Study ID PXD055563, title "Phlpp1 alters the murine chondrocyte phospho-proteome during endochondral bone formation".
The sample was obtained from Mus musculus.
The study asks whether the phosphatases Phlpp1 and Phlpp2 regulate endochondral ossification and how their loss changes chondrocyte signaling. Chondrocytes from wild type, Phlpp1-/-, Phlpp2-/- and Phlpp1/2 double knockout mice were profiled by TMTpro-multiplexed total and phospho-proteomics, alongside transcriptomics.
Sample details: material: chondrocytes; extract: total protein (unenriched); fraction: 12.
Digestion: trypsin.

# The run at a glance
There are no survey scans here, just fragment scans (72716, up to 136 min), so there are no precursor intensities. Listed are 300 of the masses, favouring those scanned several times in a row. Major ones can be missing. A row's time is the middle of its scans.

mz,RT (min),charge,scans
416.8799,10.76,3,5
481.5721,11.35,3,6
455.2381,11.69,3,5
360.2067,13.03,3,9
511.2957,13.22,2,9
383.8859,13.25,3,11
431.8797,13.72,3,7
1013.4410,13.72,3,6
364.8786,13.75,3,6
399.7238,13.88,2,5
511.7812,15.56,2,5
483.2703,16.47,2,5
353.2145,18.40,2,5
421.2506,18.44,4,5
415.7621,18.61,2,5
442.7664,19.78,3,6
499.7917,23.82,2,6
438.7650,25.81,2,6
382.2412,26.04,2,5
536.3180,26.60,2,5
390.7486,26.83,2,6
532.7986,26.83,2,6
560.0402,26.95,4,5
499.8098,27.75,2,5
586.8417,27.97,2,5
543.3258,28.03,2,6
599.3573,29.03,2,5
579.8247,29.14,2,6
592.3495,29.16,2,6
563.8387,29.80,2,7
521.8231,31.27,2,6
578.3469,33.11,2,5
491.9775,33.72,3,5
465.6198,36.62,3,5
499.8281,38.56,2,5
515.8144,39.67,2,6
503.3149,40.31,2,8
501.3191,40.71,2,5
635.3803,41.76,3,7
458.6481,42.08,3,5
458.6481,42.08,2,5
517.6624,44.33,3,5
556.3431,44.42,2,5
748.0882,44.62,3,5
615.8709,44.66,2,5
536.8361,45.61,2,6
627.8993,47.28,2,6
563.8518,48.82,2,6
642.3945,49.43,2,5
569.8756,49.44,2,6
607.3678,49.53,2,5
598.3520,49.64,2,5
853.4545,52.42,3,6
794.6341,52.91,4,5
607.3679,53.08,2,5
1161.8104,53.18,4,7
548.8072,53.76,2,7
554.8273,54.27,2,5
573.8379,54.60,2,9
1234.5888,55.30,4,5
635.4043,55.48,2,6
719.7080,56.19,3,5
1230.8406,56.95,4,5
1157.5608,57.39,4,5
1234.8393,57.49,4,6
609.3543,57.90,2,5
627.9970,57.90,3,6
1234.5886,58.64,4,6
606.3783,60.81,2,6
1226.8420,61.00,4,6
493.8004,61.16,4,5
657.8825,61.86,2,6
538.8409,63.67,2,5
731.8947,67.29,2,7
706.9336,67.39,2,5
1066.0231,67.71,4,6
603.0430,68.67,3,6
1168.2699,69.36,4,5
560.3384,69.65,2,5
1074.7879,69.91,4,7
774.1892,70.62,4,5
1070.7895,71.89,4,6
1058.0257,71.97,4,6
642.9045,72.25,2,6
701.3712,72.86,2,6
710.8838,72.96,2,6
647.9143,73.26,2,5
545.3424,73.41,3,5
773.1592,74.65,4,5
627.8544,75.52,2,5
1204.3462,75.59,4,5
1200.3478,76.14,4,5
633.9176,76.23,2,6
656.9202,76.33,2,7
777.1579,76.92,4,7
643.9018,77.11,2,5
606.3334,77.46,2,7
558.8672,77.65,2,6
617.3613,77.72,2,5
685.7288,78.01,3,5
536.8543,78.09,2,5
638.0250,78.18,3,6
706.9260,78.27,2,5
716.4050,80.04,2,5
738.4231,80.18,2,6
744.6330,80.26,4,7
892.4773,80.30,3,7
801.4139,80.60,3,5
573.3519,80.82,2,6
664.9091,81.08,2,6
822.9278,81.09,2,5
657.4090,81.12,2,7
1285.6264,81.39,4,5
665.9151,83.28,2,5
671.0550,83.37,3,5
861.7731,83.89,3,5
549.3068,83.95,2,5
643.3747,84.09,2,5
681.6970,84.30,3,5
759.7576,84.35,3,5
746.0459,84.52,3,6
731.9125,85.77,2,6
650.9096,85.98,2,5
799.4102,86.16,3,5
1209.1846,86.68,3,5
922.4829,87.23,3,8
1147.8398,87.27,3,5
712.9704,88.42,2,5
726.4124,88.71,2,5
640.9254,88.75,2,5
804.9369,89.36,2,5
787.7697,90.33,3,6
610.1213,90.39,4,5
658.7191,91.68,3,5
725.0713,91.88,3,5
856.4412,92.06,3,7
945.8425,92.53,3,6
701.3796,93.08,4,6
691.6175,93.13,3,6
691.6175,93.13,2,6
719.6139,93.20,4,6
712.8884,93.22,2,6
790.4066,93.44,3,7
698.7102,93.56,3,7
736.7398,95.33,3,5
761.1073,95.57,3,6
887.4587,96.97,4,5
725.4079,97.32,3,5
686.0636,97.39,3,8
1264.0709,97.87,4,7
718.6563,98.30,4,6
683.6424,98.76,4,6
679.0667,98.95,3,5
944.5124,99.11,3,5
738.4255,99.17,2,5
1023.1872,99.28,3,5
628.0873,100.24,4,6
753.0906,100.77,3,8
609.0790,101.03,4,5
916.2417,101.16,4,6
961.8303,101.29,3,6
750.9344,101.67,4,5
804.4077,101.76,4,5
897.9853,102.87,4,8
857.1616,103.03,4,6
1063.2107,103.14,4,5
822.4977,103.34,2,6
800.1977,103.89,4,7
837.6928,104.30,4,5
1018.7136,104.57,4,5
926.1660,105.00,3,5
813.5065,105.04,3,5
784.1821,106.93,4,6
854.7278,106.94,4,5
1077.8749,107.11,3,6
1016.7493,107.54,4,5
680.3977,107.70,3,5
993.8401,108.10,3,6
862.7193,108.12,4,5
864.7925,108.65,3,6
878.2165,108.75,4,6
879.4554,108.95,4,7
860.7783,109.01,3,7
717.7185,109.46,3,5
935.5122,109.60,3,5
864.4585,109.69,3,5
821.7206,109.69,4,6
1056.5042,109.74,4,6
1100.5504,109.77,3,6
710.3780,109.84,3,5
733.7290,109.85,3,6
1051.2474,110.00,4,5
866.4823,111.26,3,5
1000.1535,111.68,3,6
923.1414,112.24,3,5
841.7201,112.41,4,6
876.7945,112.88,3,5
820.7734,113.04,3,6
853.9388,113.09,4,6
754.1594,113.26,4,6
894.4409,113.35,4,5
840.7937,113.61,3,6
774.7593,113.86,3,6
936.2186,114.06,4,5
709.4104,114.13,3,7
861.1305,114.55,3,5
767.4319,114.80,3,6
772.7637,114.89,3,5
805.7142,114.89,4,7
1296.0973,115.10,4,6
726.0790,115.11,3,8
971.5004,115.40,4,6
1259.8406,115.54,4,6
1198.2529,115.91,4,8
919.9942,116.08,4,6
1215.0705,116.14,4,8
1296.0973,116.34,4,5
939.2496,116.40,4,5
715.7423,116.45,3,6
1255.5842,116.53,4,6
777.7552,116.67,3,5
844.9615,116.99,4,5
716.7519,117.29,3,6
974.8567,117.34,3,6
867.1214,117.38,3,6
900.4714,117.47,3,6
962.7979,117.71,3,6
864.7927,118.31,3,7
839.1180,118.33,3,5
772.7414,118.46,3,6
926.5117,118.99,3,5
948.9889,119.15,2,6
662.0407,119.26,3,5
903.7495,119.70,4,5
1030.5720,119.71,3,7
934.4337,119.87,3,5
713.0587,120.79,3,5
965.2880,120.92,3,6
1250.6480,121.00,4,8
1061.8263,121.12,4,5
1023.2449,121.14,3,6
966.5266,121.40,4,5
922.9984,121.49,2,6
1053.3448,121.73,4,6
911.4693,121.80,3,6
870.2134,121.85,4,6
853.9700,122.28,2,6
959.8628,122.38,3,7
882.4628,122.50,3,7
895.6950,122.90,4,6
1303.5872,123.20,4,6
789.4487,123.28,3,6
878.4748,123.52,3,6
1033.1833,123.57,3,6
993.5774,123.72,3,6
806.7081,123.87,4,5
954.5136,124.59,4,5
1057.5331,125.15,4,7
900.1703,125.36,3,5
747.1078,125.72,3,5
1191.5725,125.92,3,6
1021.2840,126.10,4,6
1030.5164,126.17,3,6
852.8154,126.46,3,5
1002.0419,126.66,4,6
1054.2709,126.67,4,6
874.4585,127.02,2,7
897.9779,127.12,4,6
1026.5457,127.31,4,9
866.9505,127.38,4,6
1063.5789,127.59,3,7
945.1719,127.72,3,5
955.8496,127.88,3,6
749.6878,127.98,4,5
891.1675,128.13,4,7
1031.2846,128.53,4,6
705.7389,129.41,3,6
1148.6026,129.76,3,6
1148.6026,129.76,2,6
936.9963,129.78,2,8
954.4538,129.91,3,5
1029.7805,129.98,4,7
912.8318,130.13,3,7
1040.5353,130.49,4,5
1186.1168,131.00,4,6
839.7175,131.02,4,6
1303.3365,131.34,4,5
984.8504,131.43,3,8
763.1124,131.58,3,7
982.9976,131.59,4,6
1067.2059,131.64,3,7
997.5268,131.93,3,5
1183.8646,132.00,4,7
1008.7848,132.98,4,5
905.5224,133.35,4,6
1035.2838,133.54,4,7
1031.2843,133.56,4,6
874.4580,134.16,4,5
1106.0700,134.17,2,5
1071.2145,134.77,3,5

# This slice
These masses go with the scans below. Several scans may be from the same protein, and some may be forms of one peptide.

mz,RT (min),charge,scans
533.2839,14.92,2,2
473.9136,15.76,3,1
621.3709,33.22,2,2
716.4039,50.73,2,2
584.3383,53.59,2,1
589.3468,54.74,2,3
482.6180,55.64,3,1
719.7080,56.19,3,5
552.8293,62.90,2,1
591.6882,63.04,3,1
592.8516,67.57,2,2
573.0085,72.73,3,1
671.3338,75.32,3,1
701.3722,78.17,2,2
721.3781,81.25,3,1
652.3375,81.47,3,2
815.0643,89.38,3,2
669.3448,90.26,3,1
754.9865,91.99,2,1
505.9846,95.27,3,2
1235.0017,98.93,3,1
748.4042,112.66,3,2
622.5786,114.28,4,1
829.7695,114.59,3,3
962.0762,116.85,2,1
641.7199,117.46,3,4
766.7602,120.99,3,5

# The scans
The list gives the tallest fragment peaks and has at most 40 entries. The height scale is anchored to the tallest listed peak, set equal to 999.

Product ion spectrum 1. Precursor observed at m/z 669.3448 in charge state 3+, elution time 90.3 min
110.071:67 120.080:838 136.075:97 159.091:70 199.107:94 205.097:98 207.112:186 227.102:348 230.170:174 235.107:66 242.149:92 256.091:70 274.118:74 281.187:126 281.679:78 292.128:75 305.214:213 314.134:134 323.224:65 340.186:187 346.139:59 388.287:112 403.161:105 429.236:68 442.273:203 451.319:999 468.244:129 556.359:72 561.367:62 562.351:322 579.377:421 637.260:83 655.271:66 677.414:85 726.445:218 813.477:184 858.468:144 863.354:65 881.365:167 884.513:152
Peak identities: 451.319: y1 | 579.377: y2 | 726.445: y3 | 813.477: y4 | 884.513: y5 | 205.097: b2 | 292.128: b3 | 655.271: b6 | 881.365: b8 | 561.367: y2-H2O | 562.351: y2-NH3 | 281.679: y2-NH3(2+) | 274.118: b3-H2O | 403.161: b4-H2O | 637.260: b6-H2O | 863.354: b8-H2O | 199.107: int. PE-CO | 207.112: int. FS-CO | 227.102: int. PE | 235.107: int. FS | 242.149: int. LQ | 314.134: int. SPE | 340.186: int. PEL | 468.244: int. PELQ | 120.080: imm(F) | 305.214: intact tag
Sequence: FGSEFSPELQASFQK[+304.2071] (confidence 0.99)
Protein: Hemoglobin fetal subunit beta (P02081, Bos taurus) (or a close relative), a common contaminant

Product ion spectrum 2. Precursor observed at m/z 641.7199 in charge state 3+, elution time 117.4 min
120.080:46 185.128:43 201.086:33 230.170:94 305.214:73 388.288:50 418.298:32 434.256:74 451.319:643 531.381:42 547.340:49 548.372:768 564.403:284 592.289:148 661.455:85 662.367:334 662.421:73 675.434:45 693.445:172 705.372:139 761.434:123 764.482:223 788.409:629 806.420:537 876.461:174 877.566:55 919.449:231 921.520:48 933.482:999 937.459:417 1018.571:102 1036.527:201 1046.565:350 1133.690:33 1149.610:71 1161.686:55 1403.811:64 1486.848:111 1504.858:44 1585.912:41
Peak identities: 451.319: y1 | 548.372: y2 | 661.455: y3 | 592.289: b3 | 705.372: b4 | 806.420: b5 | 937.459: b6 | 1036.527: b7 | 1149.610: b8 | 788.409: b5-H2O | 919.449: b6-H2O | 305.214: intact tag
Sequence: [+304.2071]-GDDITMVLILPK[+304.2071] (confidence 0.99)
Protein: Antithrombin-III (SERPINC1, P41361, Bos taurus), a common contaminant
Probable co-eluting peptide: [+304.2071]-ELDVDGIIAEIK[+304.2071] [z=3] - 547.340: b2 | 564.403: y2 | 662.367: b3 | 693.445: y3 | 761.434: b4 | 764.482: y4 | 876.461: b5 | 877.566: y5 | 933.482: b6 | 1046.565: b7

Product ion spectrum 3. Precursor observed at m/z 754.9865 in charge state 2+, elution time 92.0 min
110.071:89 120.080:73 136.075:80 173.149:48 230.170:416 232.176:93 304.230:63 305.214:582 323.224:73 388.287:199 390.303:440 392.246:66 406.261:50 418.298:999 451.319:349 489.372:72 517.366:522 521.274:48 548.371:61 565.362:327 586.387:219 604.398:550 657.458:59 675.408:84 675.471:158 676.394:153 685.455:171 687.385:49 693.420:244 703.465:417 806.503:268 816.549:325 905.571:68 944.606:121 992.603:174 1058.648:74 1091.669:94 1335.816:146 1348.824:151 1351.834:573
Peak identities: 451.319: y1 | 565.362: y2 | 693.420: y3 | 806.503: y4 | 905.571: y5 | 992.603: y6 | 1091.669: y7 | 418.298: b1 | 517.366: b2 | 604.398: b3 | 703.465: b4 | 816.549: b5 | 944.606: b6 | 1058.648: b7 | 675.408: y3-H2O | 676.394: y3-NH3 | 586.387: b3-H2O | 685.455: b4-H2O | 390.303: a1 | 489.372: a2 | 675.471: a4 | 305.214: intact tag
Sequence: [+304.2071]-LVSVLQNK[+304.2071] (confidence 0.99)
Protein: Alanine--tRNA ligase, cytoplasmic (Aars1, Q8BGQ7)

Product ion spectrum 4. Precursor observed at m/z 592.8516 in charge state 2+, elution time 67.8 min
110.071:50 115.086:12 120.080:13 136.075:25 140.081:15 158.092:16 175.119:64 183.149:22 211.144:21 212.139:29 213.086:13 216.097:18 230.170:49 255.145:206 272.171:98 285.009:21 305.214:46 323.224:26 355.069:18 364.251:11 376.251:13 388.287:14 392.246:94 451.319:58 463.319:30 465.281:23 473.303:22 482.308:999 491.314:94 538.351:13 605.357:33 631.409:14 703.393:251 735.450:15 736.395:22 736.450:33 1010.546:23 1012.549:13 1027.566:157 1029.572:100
Peak identities: 175.119: y1 | 272.171: y2 | 482.308: y4 | 392.246: b1 | 491.314: b2 | 703.393: b4 | 158.092: y1-NH3 | 255.145: y2-NH3 | 465.281: y4-NH3 | 473.303: b2-H2O | 364.251: a1 | 463.319: a2 | 183.149: int. PL-CO | 211.144: int. PL | 213.086: int. PD | 305.214: intact tag
Sequence: [+304.2071]-SVPDPLPR (confidence 0.99)
Protein: Cordon-bleu protein-like 1 (Cobll1, Q3UMF0)

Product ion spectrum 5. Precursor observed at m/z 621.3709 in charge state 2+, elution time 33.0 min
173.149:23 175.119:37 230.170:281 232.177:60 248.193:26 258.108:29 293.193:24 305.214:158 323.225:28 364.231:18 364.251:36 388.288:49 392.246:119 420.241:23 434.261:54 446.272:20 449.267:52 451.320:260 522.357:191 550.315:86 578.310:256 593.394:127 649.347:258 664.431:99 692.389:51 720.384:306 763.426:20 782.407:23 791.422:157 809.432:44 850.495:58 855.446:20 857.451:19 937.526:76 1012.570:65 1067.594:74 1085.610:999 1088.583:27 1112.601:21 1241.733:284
Peak identities: 451.320: y1 | 522.357: y2 | 593.394: y3 | 664.431: y4 | 850.495: y6 | 392.246: b1 | 449.267: b2 | 578.310: b3 | 649.347: b4 | 720.384: b5 | 791.422: b6 | 364.251: a1 | 550.315: a3 | 692.389: a5 | 763.426: a6 | 1241.733: prec | 258.108: int. GEA | 305.214: intact tag
Sequence: [+304.2071]-SGEAAAK[+304.2071] (confidence 0.99)
Protein: Cordon-bleu protein-like 1 (Cobll1, Q3UMF0)

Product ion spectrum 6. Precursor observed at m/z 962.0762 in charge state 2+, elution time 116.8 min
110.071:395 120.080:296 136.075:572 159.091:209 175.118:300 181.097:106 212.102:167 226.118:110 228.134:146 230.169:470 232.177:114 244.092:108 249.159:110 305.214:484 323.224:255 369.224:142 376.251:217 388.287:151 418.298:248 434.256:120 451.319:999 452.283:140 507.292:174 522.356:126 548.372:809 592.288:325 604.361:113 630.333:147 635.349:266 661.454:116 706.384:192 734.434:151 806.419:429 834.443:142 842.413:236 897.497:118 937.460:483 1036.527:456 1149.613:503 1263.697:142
Same neutral mass as scan 2, in a different charge state. Shared peaks include that scan's b3, b5, b6, b7, b8, y1, y2 and y3.
Peak identities: 451.319: y1 | 548.372: y2 | 661.454: y3 | 592.288: b3 | 806.419: b5 | 937.460: b6 | 1036.527: b7 | 1149.613: b8 | 305.214: intact tag
Sequence: [+304.2071]-GDDITMVLILPK[+304.2071] (confidence 0.99)
Protein: Antithrombin-III (SERPINC1, P41361, Bos taurus), a common contaminant

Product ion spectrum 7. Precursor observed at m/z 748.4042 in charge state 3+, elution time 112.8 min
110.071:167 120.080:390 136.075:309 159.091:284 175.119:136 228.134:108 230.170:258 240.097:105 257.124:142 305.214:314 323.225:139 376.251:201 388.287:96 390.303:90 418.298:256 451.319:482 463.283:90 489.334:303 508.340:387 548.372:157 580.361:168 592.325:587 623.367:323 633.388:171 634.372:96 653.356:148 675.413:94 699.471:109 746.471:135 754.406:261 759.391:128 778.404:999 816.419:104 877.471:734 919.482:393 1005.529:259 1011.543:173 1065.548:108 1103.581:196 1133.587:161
Peak identities: 451.319: y1 | 508.340: y2 | 623.367: y3 | 754.406: y4 | 1011.543: y7 | 376.251: b1 | 463.283: b2 | 592.325: b3 | 778.404: b4 | 877.471: b5 | 1005.529: b6 | 1133.587: b7 | 228.134: int. VQ | 257.124: int. QQ | 159.091: imm(W) | 305.214: intact tag
Sequence: [+304.2071]-ASEWVQQVSGLMDGK[+304.2071] (confidence 0.99)
Protein: Alanine--tRNA ligase, cytoplasmic (Aars1, Q8BGQ7)

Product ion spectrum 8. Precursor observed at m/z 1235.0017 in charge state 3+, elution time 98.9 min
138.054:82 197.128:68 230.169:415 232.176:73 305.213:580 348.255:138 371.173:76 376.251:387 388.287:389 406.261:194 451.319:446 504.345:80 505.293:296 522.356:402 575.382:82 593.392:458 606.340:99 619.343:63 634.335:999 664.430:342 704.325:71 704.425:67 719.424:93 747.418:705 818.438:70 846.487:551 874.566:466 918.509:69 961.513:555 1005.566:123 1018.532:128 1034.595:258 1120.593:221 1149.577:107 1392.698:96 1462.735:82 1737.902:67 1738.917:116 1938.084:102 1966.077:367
Peak identities: 451.319: y1 | 522.356: y2 | 593.392: y3 | 664.430: y4 | 874.566: y6 | 1034.595: y7 | 1737.902: y13 | 376.251: b1 | 505.293: b2 | 634.335: b3 | 747.418: b4 | 846.487: b5 | 961.513: b6 | 1018.532: b7 | 1149.577: b8 | 1462.735: b11 | 1966.077: b13 | 504.345: y2-H2O | 575.382: y3-H2O | 348.255: a1 | 606.340: a3 | 719.424: a4 | 1938.084: a13 | 197.128: int. PV | 371.173: int. C[+57.0215]PL | 704.325: int. PVYTQD | 704.425: int. EAAK[+304.2071] | 305.213: intact tag | 1738.917: y13 iso1
Sequence: [+304.2071]-AEEIVN[+0.9840]GMIEAAK[+304.2071]PVYTQDC[+57.0215]PLAAAK[+304.2071] (confidence 0.99)
Protein: Alanine--tRNA ligase, cytoplasmic (Aars1, Q8BGQ7)

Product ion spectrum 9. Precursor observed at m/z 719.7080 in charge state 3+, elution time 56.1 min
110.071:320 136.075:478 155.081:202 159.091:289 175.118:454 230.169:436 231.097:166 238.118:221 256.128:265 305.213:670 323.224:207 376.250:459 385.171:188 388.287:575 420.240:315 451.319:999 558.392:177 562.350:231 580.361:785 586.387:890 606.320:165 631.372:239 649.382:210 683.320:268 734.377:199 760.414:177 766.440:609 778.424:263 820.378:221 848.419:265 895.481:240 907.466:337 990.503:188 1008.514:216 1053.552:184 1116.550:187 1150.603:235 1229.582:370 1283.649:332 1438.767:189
Peak identities: 175.118: y1 | 1229.582: y12 | 376.250: b1 | 586.387: b3 | 558.392: a3 | 305.213: intact tag
Sequence: [+304.2071]-APLPPM[+15.9949]PTSQGAAQGQER via the M+1 peak (confidence 0.35); alternatively [+304.2071]-APLP[+15.9949]PMPTSQGAAQGQER via the M+1 peak (confidence 0.10); alternatively [+304.2071]-APLPP[+15.9949]MPTSQGAAQGQER via the M+1 peak (confidence 0.10)
Protein: Cordon-bleu protein-like 1 (Cobll1, Q3UMF0), if the peptide is right

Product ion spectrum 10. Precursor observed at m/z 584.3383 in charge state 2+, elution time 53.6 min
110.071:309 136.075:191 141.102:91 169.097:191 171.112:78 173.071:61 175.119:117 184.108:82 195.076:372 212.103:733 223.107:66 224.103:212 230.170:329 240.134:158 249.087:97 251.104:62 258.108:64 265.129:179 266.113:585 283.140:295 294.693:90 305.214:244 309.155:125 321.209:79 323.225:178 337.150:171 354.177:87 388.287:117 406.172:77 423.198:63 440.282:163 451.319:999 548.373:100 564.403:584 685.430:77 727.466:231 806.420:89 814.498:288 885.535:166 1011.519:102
Peak identities: 451.319: y1 | 564.403: y2 | 727.466: y3 | 814.498: y4 | 885.535: y5 | 212.103: b2 | 283.140: b3 | 354.177: b4 | 195.076: b2-NH3 | 265.129: b3-H2O | 266.113: b3-NH3 | 337.150: b4-NH3 | 423.198: b5-H2O | 184.108: a2 | 141.102: int. PA-CO | 169.097: int. PA | 223.107: int. SY-CO | 240.134: int. PAA | 251.104: int. SY | 136.075: imm(Y) | 305.214: intact tag
Sequence: NPAASYLK[+304.2071] (confidence 0.99)
Protein: Cordon-bleu protein-like 1 (Cobll1, Q3UMF0)

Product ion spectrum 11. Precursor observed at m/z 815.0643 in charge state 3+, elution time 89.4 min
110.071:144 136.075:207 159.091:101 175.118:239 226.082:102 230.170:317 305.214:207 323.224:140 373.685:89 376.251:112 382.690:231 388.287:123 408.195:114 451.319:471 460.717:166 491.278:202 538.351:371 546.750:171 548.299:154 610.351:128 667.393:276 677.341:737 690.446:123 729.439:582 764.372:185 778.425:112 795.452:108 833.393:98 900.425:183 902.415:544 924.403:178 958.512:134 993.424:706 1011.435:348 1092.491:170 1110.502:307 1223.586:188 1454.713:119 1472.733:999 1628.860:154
Peak identities: 451.319: y1 | 538.351: y2 | 667.393: y3 | 795.452: y4 | 958.512: y5 | 376.251: b1 | 491.278: b2 | 548.299: b3 | 677.341: b4 | 764.372: b5 | 924.403: b6 | 1011.435: b7 | 1110.502: b8 | 1223.586: b9 | 778.425: y4-NH3 | 993.424: b7-H2O | 1092.491: b8-H2O | 136.075: imm(Y) | 305.214: intact tag
Sequence: [+304.2071]-ADGESC[+57.0215]SVLMMYQESK[+304.2071] (confidence 0.99)
Protein: Antithrombin-III (SERPINC1, P41361, Bos taurus), a common contaminant

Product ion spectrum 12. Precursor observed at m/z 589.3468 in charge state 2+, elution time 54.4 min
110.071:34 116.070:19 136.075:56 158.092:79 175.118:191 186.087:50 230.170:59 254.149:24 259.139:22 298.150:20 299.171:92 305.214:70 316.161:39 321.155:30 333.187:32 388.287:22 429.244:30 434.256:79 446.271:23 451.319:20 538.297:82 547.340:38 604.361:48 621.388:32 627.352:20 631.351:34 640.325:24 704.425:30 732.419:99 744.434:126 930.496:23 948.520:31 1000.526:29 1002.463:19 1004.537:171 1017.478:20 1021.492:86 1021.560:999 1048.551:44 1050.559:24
Peak identities: 175.118: y1 | 333.187: y3 | 446.271: y4 | 631.351: y6 | 744.434: y7 | 434.256: b1 | 547.340: b2 | 604.361: b3 | 732.419: b4 | 158.092: y1-NH3 | 259.139: y2-NH3 | 316.161: y3-NH3 | 429.244: y4-NH3 | 704.425: a4 | 299.171: int. LGQ | 305.214: intact tag
Sequence: [+304.2071]-ELGQIGTR (confidence 0.99)
Protein: Lipid droplet-regulating VLDL assembly factor AUP1 (Aup1, P70295)

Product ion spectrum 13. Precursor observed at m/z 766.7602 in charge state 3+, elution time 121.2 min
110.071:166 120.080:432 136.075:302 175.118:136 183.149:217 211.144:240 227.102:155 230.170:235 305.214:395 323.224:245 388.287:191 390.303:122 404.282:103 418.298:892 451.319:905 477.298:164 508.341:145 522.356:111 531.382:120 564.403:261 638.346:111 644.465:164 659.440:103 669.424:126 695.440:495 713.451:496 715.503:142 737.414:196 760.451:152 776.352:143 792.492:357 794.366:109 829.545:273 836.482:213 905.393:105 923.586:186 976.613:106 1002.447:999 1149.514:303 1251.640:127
Peak identities: 175.118: y1 | 776.352: y7 | 905.393: y8 | 1002.447: y9 | 1149.514: y10 | 418.298: b1 | 713.451: b4 | 923.586: b6 | 695.440: b4-H2O | 792.492: b5-H2O | 390.303: a1 | 183.149: int. PL-CO | 211.144: int. PL | 227.102: int. PE | 120.080: imm(F) | 305.214: intact tag
Sequence: [+304.2071]-LPPTPLLLFPEEEATNGR (confidence 0.90)
Protein: Lipid droplet-regulating VLDL assembly factor AUP1 (Aup1, P70295)

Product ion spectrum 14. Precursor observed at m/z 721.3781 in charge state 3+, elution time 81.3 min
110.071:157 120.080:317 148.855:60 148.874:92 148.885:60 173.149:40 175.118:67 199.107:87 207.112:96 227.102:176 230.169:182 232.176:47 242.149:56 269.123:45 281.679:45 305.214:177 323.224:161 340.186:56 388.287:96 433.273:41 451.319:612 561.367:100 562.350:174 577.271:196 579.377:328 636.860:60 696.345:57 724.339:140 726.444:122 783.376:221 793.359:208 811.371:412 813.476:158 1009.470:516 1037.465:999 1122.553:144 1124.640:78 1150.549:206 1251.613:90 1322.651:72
Against scan 1, the neutral mass is about 156.10 Da heavier. The peaks in common include that scan's y1, y2, y3 and y4. Moved by the same mass: that scan's b6 to 811.371 (b7 here), b8 to 1037.465 (b9 here).
Peak identities: 451.319: y1 | 579.377: y2 | 726.444: y3 | 813.476: y4 | 577.271: b5 | 724.339: b6 | 811.371: b7 | 1037.465: b9 | 1150.549: b10 | 561.367: y2-H2O | 562.350: y2-NH3 | 281.679: y2-NH3(2+) | 793.359: b7-H2O | 783.376: b14-H2O(2+) | 696.345: a6 | 1009.470: a9 | 1122.553: a10 | 199.107: int. PE-CO | 227.102: int. PE | 242.149: int. LQ | 340.186: int. PEL | 120.080: imm(F) | 305.214: intact tag
Sequence: RFGSEFSPELQASFQK[+304.2071] (confidence 0.99)
Protein: Hemoglobin fetal subunit beta (P02081, Bos taurus) (or a close relative), a common contaminant

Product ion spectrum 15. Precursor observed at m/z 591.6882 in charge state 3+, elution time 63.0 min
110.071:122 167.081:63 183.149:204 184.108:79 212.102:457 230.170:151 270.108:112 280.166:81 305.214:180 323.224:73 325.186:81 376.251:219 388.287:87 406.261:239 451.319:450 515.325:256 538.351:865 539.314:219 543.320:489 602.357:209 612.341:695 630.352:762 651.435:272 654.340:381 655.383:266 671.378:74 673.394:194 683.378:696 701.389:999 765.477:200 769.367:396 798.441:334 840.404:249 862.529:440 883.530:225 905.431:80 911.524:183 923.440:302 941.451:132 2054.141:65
Peak identities: 451.319: y1 | 538.351: y2 | 651.435: y3 | 765.477: y4 | 862.529: y5 | 406.261: b1 | 543.320: b2 | 630.352: b3 | 701.389: b4 | 798.441: b5 | 911.524: b6 | 612.341: b3-H2O | 683.378: b4-H2O | 515.325: a2 | 602.357: a3 | 673.394: a4 | 883.530: a6 | 184.108: int. PN-CO | 212.102: int. PN | 325.186: int. LPN | 110.071: imm(H) | 305.214: intact tag
Sequence: [+304.2071]-THSAPLPNISK[+304.2071] (confidence 0.99)
Protein: Cordon-bleu protein-like 1 (Cobll1, Q3UMF0)

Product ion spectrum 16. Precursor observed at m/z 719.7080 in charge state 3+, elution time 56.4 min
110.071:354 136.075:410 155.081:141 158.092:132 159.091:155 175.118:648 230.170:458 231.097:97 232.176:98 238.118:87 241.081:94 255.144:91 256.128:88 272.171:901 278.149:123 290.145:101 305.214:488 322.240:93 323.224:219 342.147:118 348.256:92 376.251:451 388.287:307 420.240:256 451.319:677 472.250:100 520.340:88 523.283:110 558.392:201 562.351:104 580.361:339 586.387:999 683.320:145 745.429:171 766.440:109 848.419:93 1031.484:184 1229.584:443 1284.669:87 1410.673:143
Peak identities: 175.118: y1 | 1031.484: y10 | 1229.584: y12 | 376.251: b1 | 586.387: b3 | 158.092: y1-NH3 | 348.256: a1 | 558.392: a3 | 342.147: int. PPM[+15.9949] | 305.214: intact tag
Sequence: [+304.2071]-APLPPM[+15.9949]PTSQGAAQGQER via the M+1 peak (confidence 0.50); alternatively [+304.2071]-APLP[+15.9949]PMPTSQGAAQGQER via the M+1 peak (confidence 0.10); alternatively [+304.2071]-APLPP[+15.9949]MPTSQGAAQGQER via the M+1 peak (confidence 0.10)
Protein: Cordon-bleu protein-like 1 (Cobll1, Q3UMF0), if the peptide is right

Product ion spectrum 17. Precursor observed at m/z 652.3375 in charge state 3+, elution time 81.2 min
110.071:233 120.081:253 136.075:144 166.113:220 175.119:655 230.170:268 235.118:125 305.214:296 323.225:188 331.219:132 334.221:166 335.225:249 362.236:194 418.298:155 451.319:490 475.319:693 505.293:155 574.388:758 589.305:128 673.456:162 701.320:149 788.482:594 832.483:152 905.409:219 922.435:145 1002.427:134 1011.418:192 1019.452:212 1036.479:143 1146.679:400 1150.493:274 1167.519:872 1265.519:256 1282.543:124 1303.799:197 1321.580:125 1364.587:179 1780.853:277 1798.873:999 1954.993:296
Peak identities: 175.119: y1 | 331.219: y2 | 166.113: y2(2+) | 589.305: y4 | 922.435: y7 | 1036.479: y8 | 1167.519: y9 | 1282.543: y10 | 362.236: b1 | 475.319: b2 | 574.388: b3 | 673.456: b4 | 788.482: b5 | 701.320: y5-NH3 | 905.409: y7-NH3 | 1019.452: y8-NH3 | 1150.493: y9-NH3 | 1265.519: y10-NH3 | 1364.587: y11-NH3 | 1954.993: prec | 120.081: imm(F) | 305.214: intact tag
Sequence: [+304.2071]-GLVVDMNGFEEERR (confidence 0.99)
Protein: Alanine--tRNA ligase, cytoplasmic (Aars1, Q8BGQ7)

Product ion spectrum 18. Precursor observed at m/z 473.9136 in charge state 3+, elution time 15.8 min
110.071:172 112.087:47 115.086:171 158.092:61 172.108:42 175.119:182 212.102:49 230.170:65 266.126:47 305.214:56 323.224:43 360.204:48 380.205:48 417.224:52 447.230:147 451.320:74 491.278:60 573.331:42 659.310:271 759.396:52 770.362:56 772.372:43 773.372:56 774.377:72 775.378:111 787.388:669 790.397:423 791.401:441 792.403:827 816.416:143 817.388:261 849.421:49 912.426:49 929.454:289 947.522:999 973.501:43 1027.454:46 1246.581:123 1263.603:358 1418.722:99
Peak identities: 175.119: y1 | 447.230: y4 | 659.310: y6 | 929.454: y9 | 491.278: b2 | 973.501: b7 | 158.092: y1-NH3 | 912.426: y9-NH3 | 1027.454: y10-NH3 | 112.087: imm(R-NH3) | 305.214: intact tag
Sequence: [+304.2071]-ADGGRPDNTGR (confidence 0.80)
Protein: Alanine--tRNA ligase, cytoplasmic (Aars1, Q8BGQ7), if the peptide is right

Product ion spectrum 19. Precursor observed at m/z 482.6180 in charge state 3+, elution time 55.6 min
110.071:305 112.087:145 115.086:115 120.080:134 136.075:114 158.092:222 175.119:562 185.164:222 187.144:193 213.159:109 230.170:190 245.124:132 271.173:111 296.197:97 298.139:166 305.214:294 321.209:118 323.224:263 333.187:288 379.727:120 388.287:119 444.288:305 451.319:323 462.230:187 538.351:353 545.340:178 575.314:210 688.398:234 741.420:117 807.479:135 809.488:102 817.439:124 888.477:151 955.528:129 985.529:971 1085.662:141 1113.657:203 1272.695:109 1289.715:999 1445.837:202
Peak identities: 175.119: y1 | 333.187: y3 | 462.230: y4 | 575.314: y5 | 688.398: y6 | 817.439: y7 | 888.477: y8 | 985.529: y9 | 379.727: b4(2+) | 1113.657: b7 | 158.092: y1-NH3 | 245.124: y2-NH3 | 271.173: b2-NH3(2+) | 741.420: b4-NH3 | 1085.662: a7 | 1445.837: prec | 298.139: int. PAE | 112.087: imm(R-NH3) | 305.214: intact tag
Sequence: [+304.2071]-RPAELLEASR (confidence 0.99)
Protein: Ribosomal oxygenase 1 (Riox1, Q9JJF3)

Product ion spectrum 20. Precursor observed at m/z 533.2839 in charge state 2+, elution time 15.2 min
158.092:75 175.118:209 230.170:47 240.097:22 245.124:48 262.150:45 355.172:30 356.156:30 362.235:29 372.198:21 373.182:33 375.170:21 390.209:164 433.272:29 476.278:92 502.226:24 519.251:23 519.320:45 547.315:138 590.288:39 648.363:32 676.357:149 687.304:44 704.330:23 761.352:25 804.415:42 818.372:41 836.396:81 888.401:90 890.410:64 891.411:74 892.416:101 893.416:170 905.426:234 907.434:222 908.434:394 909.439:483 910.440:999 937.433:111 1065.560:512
Peak identities: 175.118: y1 | 262.150: y2 | 390.209: y3 | 519.251: y4 | 590.288: y5 | 704.330: y6 | 362.235: b1 | 476.278: b2 | 547.315: b3 | 676.357: b4 | 804.415: b5 | 158.092: y1-NH3 | 245.124: y2-NH3 | 372.198: y3-H2O | 373.182: y3-NH3 | 502.226: y4-NH3 | 687.304: y6-NH3 | 519.320: a3 | 648.363: a4 | 1065.560: prec
Sequence: [+304.2071]-GNAEQSR (confidence 0.99)
Protein: Antithrombin-III (SERPINC1, P41361, Bos taurus), a common contaminant

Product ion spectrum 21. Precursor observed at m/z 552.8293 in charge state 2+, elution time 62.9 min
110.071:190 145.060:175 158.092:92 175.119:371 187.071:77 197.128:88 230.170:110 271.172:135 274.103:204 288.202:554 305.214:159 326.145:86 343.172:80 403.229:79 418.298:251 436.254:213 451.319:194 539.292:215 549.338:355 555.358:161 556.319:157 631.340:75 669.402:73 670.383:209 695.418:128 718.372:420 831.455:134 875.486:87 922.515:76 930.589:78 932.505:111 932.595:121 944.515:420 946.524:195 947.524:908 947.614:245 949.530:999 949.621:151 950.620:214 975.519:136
Peak identities: 175.119: y1 | 556.319: y5 | 669.402: y6 | 436.254: b1 | 549.338: b2 | 158.092: y1-NH3 | 343.172: y3-NH3 | 539.292: y5-NH3 | 305.214: intact tag
Sequence: [+304.2071]-MLPVGQR (confidence 0.90)
Protein: Cordon-bleu protein-like 1 (Cobll1, Q3UMF0)

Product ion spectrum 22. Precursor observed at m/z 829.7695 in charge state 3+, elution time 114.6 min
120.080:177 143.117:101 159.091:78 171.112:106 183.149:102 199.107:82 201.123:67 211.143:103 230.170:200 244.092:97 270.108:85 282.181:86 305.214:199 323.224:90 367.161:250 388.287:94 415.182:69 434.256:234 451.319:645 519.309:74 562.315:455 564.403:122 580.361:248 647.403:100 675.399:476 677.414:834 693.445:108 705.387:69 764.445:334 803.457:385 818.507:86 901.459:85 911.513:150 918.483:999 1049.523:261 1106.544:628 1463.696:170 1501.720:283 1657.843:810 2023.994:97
Peak identities: 451.319: y1 | 580.361: y2 | 677.414: y3 | 764.445: y4 | 911.513: y5 | 434.256: b1 | 562.315: b2 | 675.399: b3 | 803.457: b4 | 918.483: b5 | 1049.523: b6 | 1106.544: b7 | 1463.696: b10 | 901.459: b5-NH3 | 647.403: a3 | 143.117: int. GL-CO | 171.112: int. GL | 244.092: int. QD | 415.182: int. GLED | 120.080: imm(F) | 305.214: intact tag
Sequence: [+304.2071]-EQLQDMGLEDLFSPEK[+304.2071] (confidence 0.99)
Protein: Antithrombin-III (SERPINC1, P41361, Bos taurus), a common contaminant

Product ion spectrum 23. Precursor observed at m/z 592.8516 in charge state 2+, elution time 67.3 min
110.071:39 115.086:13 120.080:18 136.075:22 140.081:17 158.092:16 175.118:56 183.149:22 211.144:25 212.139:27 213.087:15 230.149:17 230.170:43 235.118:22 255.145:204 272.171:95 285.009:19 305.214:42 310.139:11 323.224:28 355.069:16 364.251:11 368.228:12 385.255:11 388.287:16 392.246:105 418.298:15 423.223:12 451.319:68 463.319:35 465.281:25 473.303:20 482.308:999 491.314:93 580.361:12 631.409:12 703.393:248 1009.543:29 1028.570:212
The same precursor as scan 4. Recurring here: scan 4's b1, b2, b4, y1, y2 and y4.
Peak identities: 175.118: y1 | 272.171: y2 | 385.255: y3 | 482.308: y4 | 392.246: b1 | 491.314: b2 | 703.393: b4 | 158.092: y1-NH3 | 255.145: y2-NH3 | 368.228: y3-NH3 | 465.281: y4-NH3 | 473.303: b2-H2O | 364.251: a1 | 463.319: a2 | 183.149: int. PL-CO | 211.144: int. PL | 213.087: int. PD | 310.139: int. PDP | 423.223: int. PDPL | 305.214: intact tag
Sequence: [+304.2071]-SVPDPLPR (confidence 0.99)
Protein: Cordon-bleu protein-like 1 (Cobll1, Q3UMF0)

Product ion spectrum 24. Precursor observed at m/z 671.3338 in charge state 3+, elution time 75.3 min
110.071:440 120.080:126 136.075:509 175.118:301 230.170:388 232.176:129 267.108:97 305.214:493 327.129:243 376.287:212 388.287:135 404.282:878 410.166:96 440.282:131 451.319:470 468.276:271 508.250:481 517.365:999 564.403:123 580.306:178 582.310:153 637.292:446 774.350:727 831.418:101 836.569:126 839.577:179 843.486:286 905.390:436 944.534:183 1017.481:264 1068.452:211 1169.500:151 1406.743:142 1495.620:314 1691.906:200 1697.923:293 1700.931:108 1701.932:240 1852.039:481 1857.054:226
Peak identities: 175.118: y1 | 508.250: y4 | 637.292: y5 | 774.350: y6 | 905.390: y7 | 1068.452: y8 | 1169.500: y9 | 1495.620: y13 | 404.282: b1 | 517.365: b2 | 843.486: b6 | 944.534: b7 | 376.287: a1 | 267.108: int. HE | 327.129: int. PGGD | 110.071: imm(H) | 120.080: imm(F) | 136.075: imm(Y) | 305.214: intact tag
Sequence: [+304.2071]-VLPGGDTYMHEGFER (confidence 0.99)
Protein: Anthrax toxin receptor 1 (Antxr1, Q9CZ52)

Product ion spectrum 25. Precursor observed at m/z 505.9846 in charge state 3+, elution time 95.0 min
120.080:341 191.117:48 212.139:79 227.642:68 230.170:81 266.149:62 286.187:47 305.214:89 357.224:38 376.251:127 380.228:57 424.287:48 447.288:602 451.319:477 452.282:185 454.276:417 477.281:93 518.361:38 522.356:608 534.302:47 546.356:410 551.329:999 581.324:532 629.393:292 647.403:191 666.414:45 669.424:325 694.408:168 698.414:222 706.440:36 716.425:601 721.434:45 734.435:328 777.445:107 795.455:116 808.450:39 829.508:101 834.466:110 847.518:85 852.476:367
Peak identities: 451.319: y1 | 522.356: y2 | 669.424: y3 | 357.224: y7(3+) | 376.251: b1 | 447.288: b2 | 546.356: b3 | 647.403: b4 | 734.435: b5 | 847.518: b6 | 477.281: y6-NH3(2+) | 629.393: b4-H2O | 716.425: b5-H2O | 829.508: b6-H2O | 518.361: a3 | 706.440: a5 | 120.080: imm(F) | 305.214: intact tag
Sequence: [+304.2071]-AAVTSLFAK[+304.2071] (confidence 0.99)
Protein: Hemoglobin fetal subunit beta (P02081, Bos taurus) (or a close relative), a common contaminant

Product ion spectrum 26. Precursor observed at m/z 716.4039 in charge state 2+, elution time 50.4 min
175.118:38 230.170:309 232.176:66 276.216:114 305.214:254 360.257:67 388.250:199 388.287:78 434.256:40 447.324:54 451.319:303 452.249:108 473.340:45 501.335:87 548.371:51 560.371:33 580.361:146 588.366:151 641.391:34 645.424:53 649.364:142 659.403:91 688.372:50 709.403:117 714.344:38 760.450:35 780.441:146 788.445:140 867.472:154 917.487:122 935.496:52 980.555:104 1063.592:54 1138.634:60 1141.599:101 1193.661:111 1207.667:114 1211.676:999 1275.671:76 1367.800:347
Peak identities: 451.319: y1 | 580.361: y2 | 709.403: y3 | 780.441: y4 | 867.472: y5 | 980.555: y6 | 452.249: b1 | 501.335: b2-CH4SO | 588.366: b3-CH4SO | 659.403: b4-CH4SO | 788.445: b5-CH4SO | 917.487: b6-CH4SO | 305.214: intact tag
Sequence: [+304.2071]-M[+15.9949]LSAEEK[+304.2071] (confidence 0.99)
Protein: Hemoglobin fetal subunit beta (P02081, Bos taurus) (or a close relative), a common contaminant

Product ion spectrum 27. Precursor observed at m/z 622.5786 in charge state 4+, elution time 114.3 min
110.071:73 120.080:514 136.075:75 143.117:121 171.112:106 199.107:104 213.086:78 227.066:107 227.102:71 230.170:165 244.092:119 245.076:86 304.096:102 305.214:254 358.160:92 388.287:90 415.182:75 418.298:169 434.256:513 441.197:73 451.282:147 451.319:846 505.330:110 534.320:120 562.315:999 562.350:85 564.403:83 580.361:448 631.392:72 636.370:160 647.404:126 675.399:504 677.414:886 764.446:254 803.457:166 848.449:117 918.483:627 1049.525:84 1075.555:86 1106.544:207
The same neutral mass as scan 22, in a different charge state and at about the same time. Shared peaks include that scan's b4, b5, b6, b7, y1, y2, y3 and y4.
Peak identities: 451.319: y1 | 580.361: y2 | 677.414: y3 | 764.446: y4 | 434.256: b1 | 562.315: b2 | 675.399: b3 | 803.457: b4 | 918.483: b5 | 1049.525: b6 | 1106.544: b7 | 562.350: y2-H2O | 534.320: a2 | 647.404: a3 | 143.117: int. GL-CO | 171.112: int. GL | 199.107: int. PE-CO | 227.066: int. ED-H2O | 227.102: int. PE | 244.092: int. QD | 245.076: int. ED | 304.096: int. DMG | 358.160: int. LED | 415.182: int. GLED | 120.080: imm(F) | 305.214: intact tag
Sequence: [+304.2071]-EQLQDMGLEDLFSPEK[+304.2071] (confidence 0.99)
Protein: Antithrombin-III (SERPINC1, P41361, Bos taurus), a common contaminant

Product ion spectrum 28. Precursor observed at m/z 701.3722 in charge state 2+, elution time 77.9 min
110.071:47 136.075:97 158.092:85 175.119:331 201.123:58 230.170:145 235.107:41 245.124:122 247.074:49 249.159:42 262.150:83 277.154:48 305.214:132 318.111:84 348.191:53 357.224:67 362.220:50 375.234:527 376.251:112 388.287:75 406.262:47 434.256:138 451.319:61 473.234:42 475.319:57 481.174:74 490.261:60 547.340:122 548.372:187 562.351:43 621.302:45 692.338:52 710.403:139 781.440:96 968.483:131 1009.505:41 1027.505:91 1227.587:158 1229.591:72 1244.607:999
Peak identities: 175.119: y1 | 262.150: y2 | 375.234: y3 | 490.261: y4 | 621.302: y5 | 692.338: y6 | 968.483: y8 | 434.256: b1 | 547.340: b2 | 710.403: b3 | 781.440: b4 | 1027.505: b6 | 158.092: y1-NH3 | 245.124: y2-NH3 | 357.224: y3-H2O | 473.234: y4-NH3 | 1009.505: b6-H2O | 406.262: a1 | 201.123: int. IS | 235.107: int. YA | 247.074: int. MD | 249.159: int. LY-CO | 277.154: int. LY | 318.111: int. AMD | 348.191: int. LYA | 481.174: int. YAMD | 136.075: imm(Y) | 305.214: intact tag
Sequence: [+304.2071]-ELYAMDISR (confidence 0.99)
Protein: Cordon-bleu protein-like 1 (Cobll1, Q3UMF0)

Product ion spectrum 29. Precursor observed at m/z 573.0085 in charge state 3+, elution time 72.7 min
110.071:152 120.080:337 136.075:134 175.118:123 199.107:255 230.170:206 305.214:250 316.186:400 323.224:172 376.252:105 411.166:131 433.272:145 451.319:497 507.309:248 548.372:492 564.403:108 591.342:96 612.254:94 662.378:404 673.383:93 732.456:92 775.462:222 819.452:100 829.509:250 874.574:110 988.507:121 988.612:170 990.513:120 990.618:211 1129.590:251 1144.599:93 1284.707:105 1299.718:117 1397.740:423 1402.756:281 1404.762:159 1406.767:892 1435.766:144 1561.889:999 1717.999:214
Peak identities: 451.319: y1 | 1299.718: y10 | 305.214: intact tag
Sequence: [+304.2071]-IVAVTGAEAQK[+304.2071] with a sodium ion in place of a proton (+21.982 Da); the site is not settled (confidence 0.20); alternatively [+304.2071]-QLEVPRPYIAAR (confidence 0.05)
Protein: Alanine--tRNA ligase, cytoplasmic (Aars1, Q8BGQ7), if the peptide is right

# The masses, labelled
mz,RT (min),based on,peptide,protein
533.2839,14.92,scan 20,[+304.2071]-GNAEQSR,"SERPINC1 of Bos taurus, a contaminant"
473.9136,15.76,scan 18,[+304.2071]-ADGGRPDNTGR (uncertain),"Aars1, if the peptide is right"
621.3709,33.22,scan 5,[+304.2071]-SGEAAAK[+304.2071],Cobll1
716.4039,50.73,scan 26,[+304.2071]-M[+15.9949]LSAEEK[+304.2071],"Hemoglobin fetal subunit beta (P02081) of Bos taurus (or a close relative), a contaminant"
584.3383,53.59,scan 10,NPAASYLK[+304.2071],Cobll1
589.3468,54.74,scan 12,[+304.2071]-ELGQIGTR,Aup1
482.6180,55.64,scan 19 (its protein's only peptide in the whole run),[+304.2071]-RPAELLEASR,Riox1 (rests on one peptide)
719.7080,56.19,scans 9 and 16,[+304.2071]-APLPPM[+15.9949]PTSQGAAQGQER via the M+1 peak (uncertain),"Cobll1, if the peptide is right"
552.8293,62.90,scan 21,[+304.2071]-MLPVGQR,Cobll1
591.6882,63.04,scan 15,[+304.2071]-THSAPLPNISK[+304.2071],Cobll1
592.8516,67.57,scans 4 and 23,[+304.2071]-SVPDPLPR,Cobll1
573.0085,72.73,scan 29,"[+304.2071]-IVAVTGAEAQK[+304.2071], carrying a sodium ion in place of a proton (+21.982 Da) at an undetermined site (only a guess)","Aars1, if the peptide is right"
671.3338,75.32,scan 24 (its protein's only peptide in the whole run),[+304.2071]-VLPGGDTYMHEGFER,Antxr1 (rests on one peptide)
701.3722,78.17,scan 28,[+304.2071]-ELYAMDISR,Cobll1
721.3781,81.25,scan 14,RFGSEFSPELQASFQK[+304.2071],"Hemoglobin fetal subunit beta (P02081) of Bos taurus (or a close relative), a contaminant"
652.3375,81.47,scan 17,[+304.2071]-GLVVDMNGFEEERR,Aars1
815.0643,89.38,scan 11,[+304.2071]-ADGESC[+57.0215]SVLMMYQESK[+304.2071],"SERPINC1 of Bos taurus, a contaminant"
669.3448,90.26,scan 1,FGSEFSPELQASFQK[+304.2071],"Hemoglobin fetal subunit beta (P02081) of Bos taurus (or a close relative), a contaminant"
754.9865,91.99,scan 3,[+304.2071]-LVSVLQNK[+304.2071],Aars1
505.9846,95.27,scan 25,[+304.2071]-AAVTSLFAK[+304.2071],"Hemoglobin fetal subunit beta (P02081) of Bos taurus (or a close relative), a contaminant"
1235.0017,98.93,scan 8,[+304.2071]-AEEIVN[+0.9840]GMIEAAK[+304.2071]PVYTQDC[+57.0215]PLAAAK[+304.2071],Aars1
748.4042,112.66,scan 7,[+304.2071]-ASEWVQQVSGLMDGK[+304.2071],Aars1
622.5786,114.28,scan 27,[+304.2071]-EQLQDMGLEDLFSPEK[+304.2071],"SERPINC1 of Bos taurus, a contaminant"
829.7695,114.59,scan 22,[+304.2071]-EQLQDMGLEDLFSPEK[+304.2071],"SERPINC1 of Bos taurus, a contaminant"
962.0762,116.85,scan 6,[+304.2071]-GDDITMVLILPK[+304.2071],"SERPINC1 of Bos taurus, a contaminant"
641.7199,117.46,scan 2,[+304.2071]-GDDITMVLILPK[+304.2071],"SERPINC1 of Bos taurus, a contaminant"
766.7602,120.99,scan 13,[+304.2071]-LPPTPLLLFPEEEATNGR,Aup1

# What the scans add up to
- Scans 1, 14, 25 and 26: 4 peptides of Hemoglobin fetal subunit beta (P02081, Bos taurus), a common contaminant. These scans cover residues 1-16 and 116-131 of its 145 residues.
- Scans 2, 6, 11, 20, 22 and 27: 4 peptides of Antithrombin-III (SERPINC1, P41361, Bos taurus), a common contaminant. These scans cover residues 210-216, 275-290, 309-320 and 366-381 of its 465 residues.
- Scans 3, 7, 8 and 17: 4 peptides of Alanine--tRNA ligase, cytoplasmic (Aars1, Q8BGQ7). These scans cover residues 247-254, 433-446, 652-677 and 916-930 of its 968 residues. Scans 18 and 29 may belong here too.
- Scans 4, 5, 10, 15, 21, 23 and 28: 6 peptides of Cordon-bleu protein-like 1 (Cobll1, Q3UMF0). These scans cover residues 4-11, 256-264, 778-785, 844-850, 1005-1015 and 1236-1242 of its 1273 residues. Scans 9 and 16 may belong here too.
- Scans 12 and 13: 2 peptides of Lipid droplet-regulating VLDL assembly factor AUP1 (Aup1, P70295). These scans cover residues 151-168 and 251-258 of its 410 residues.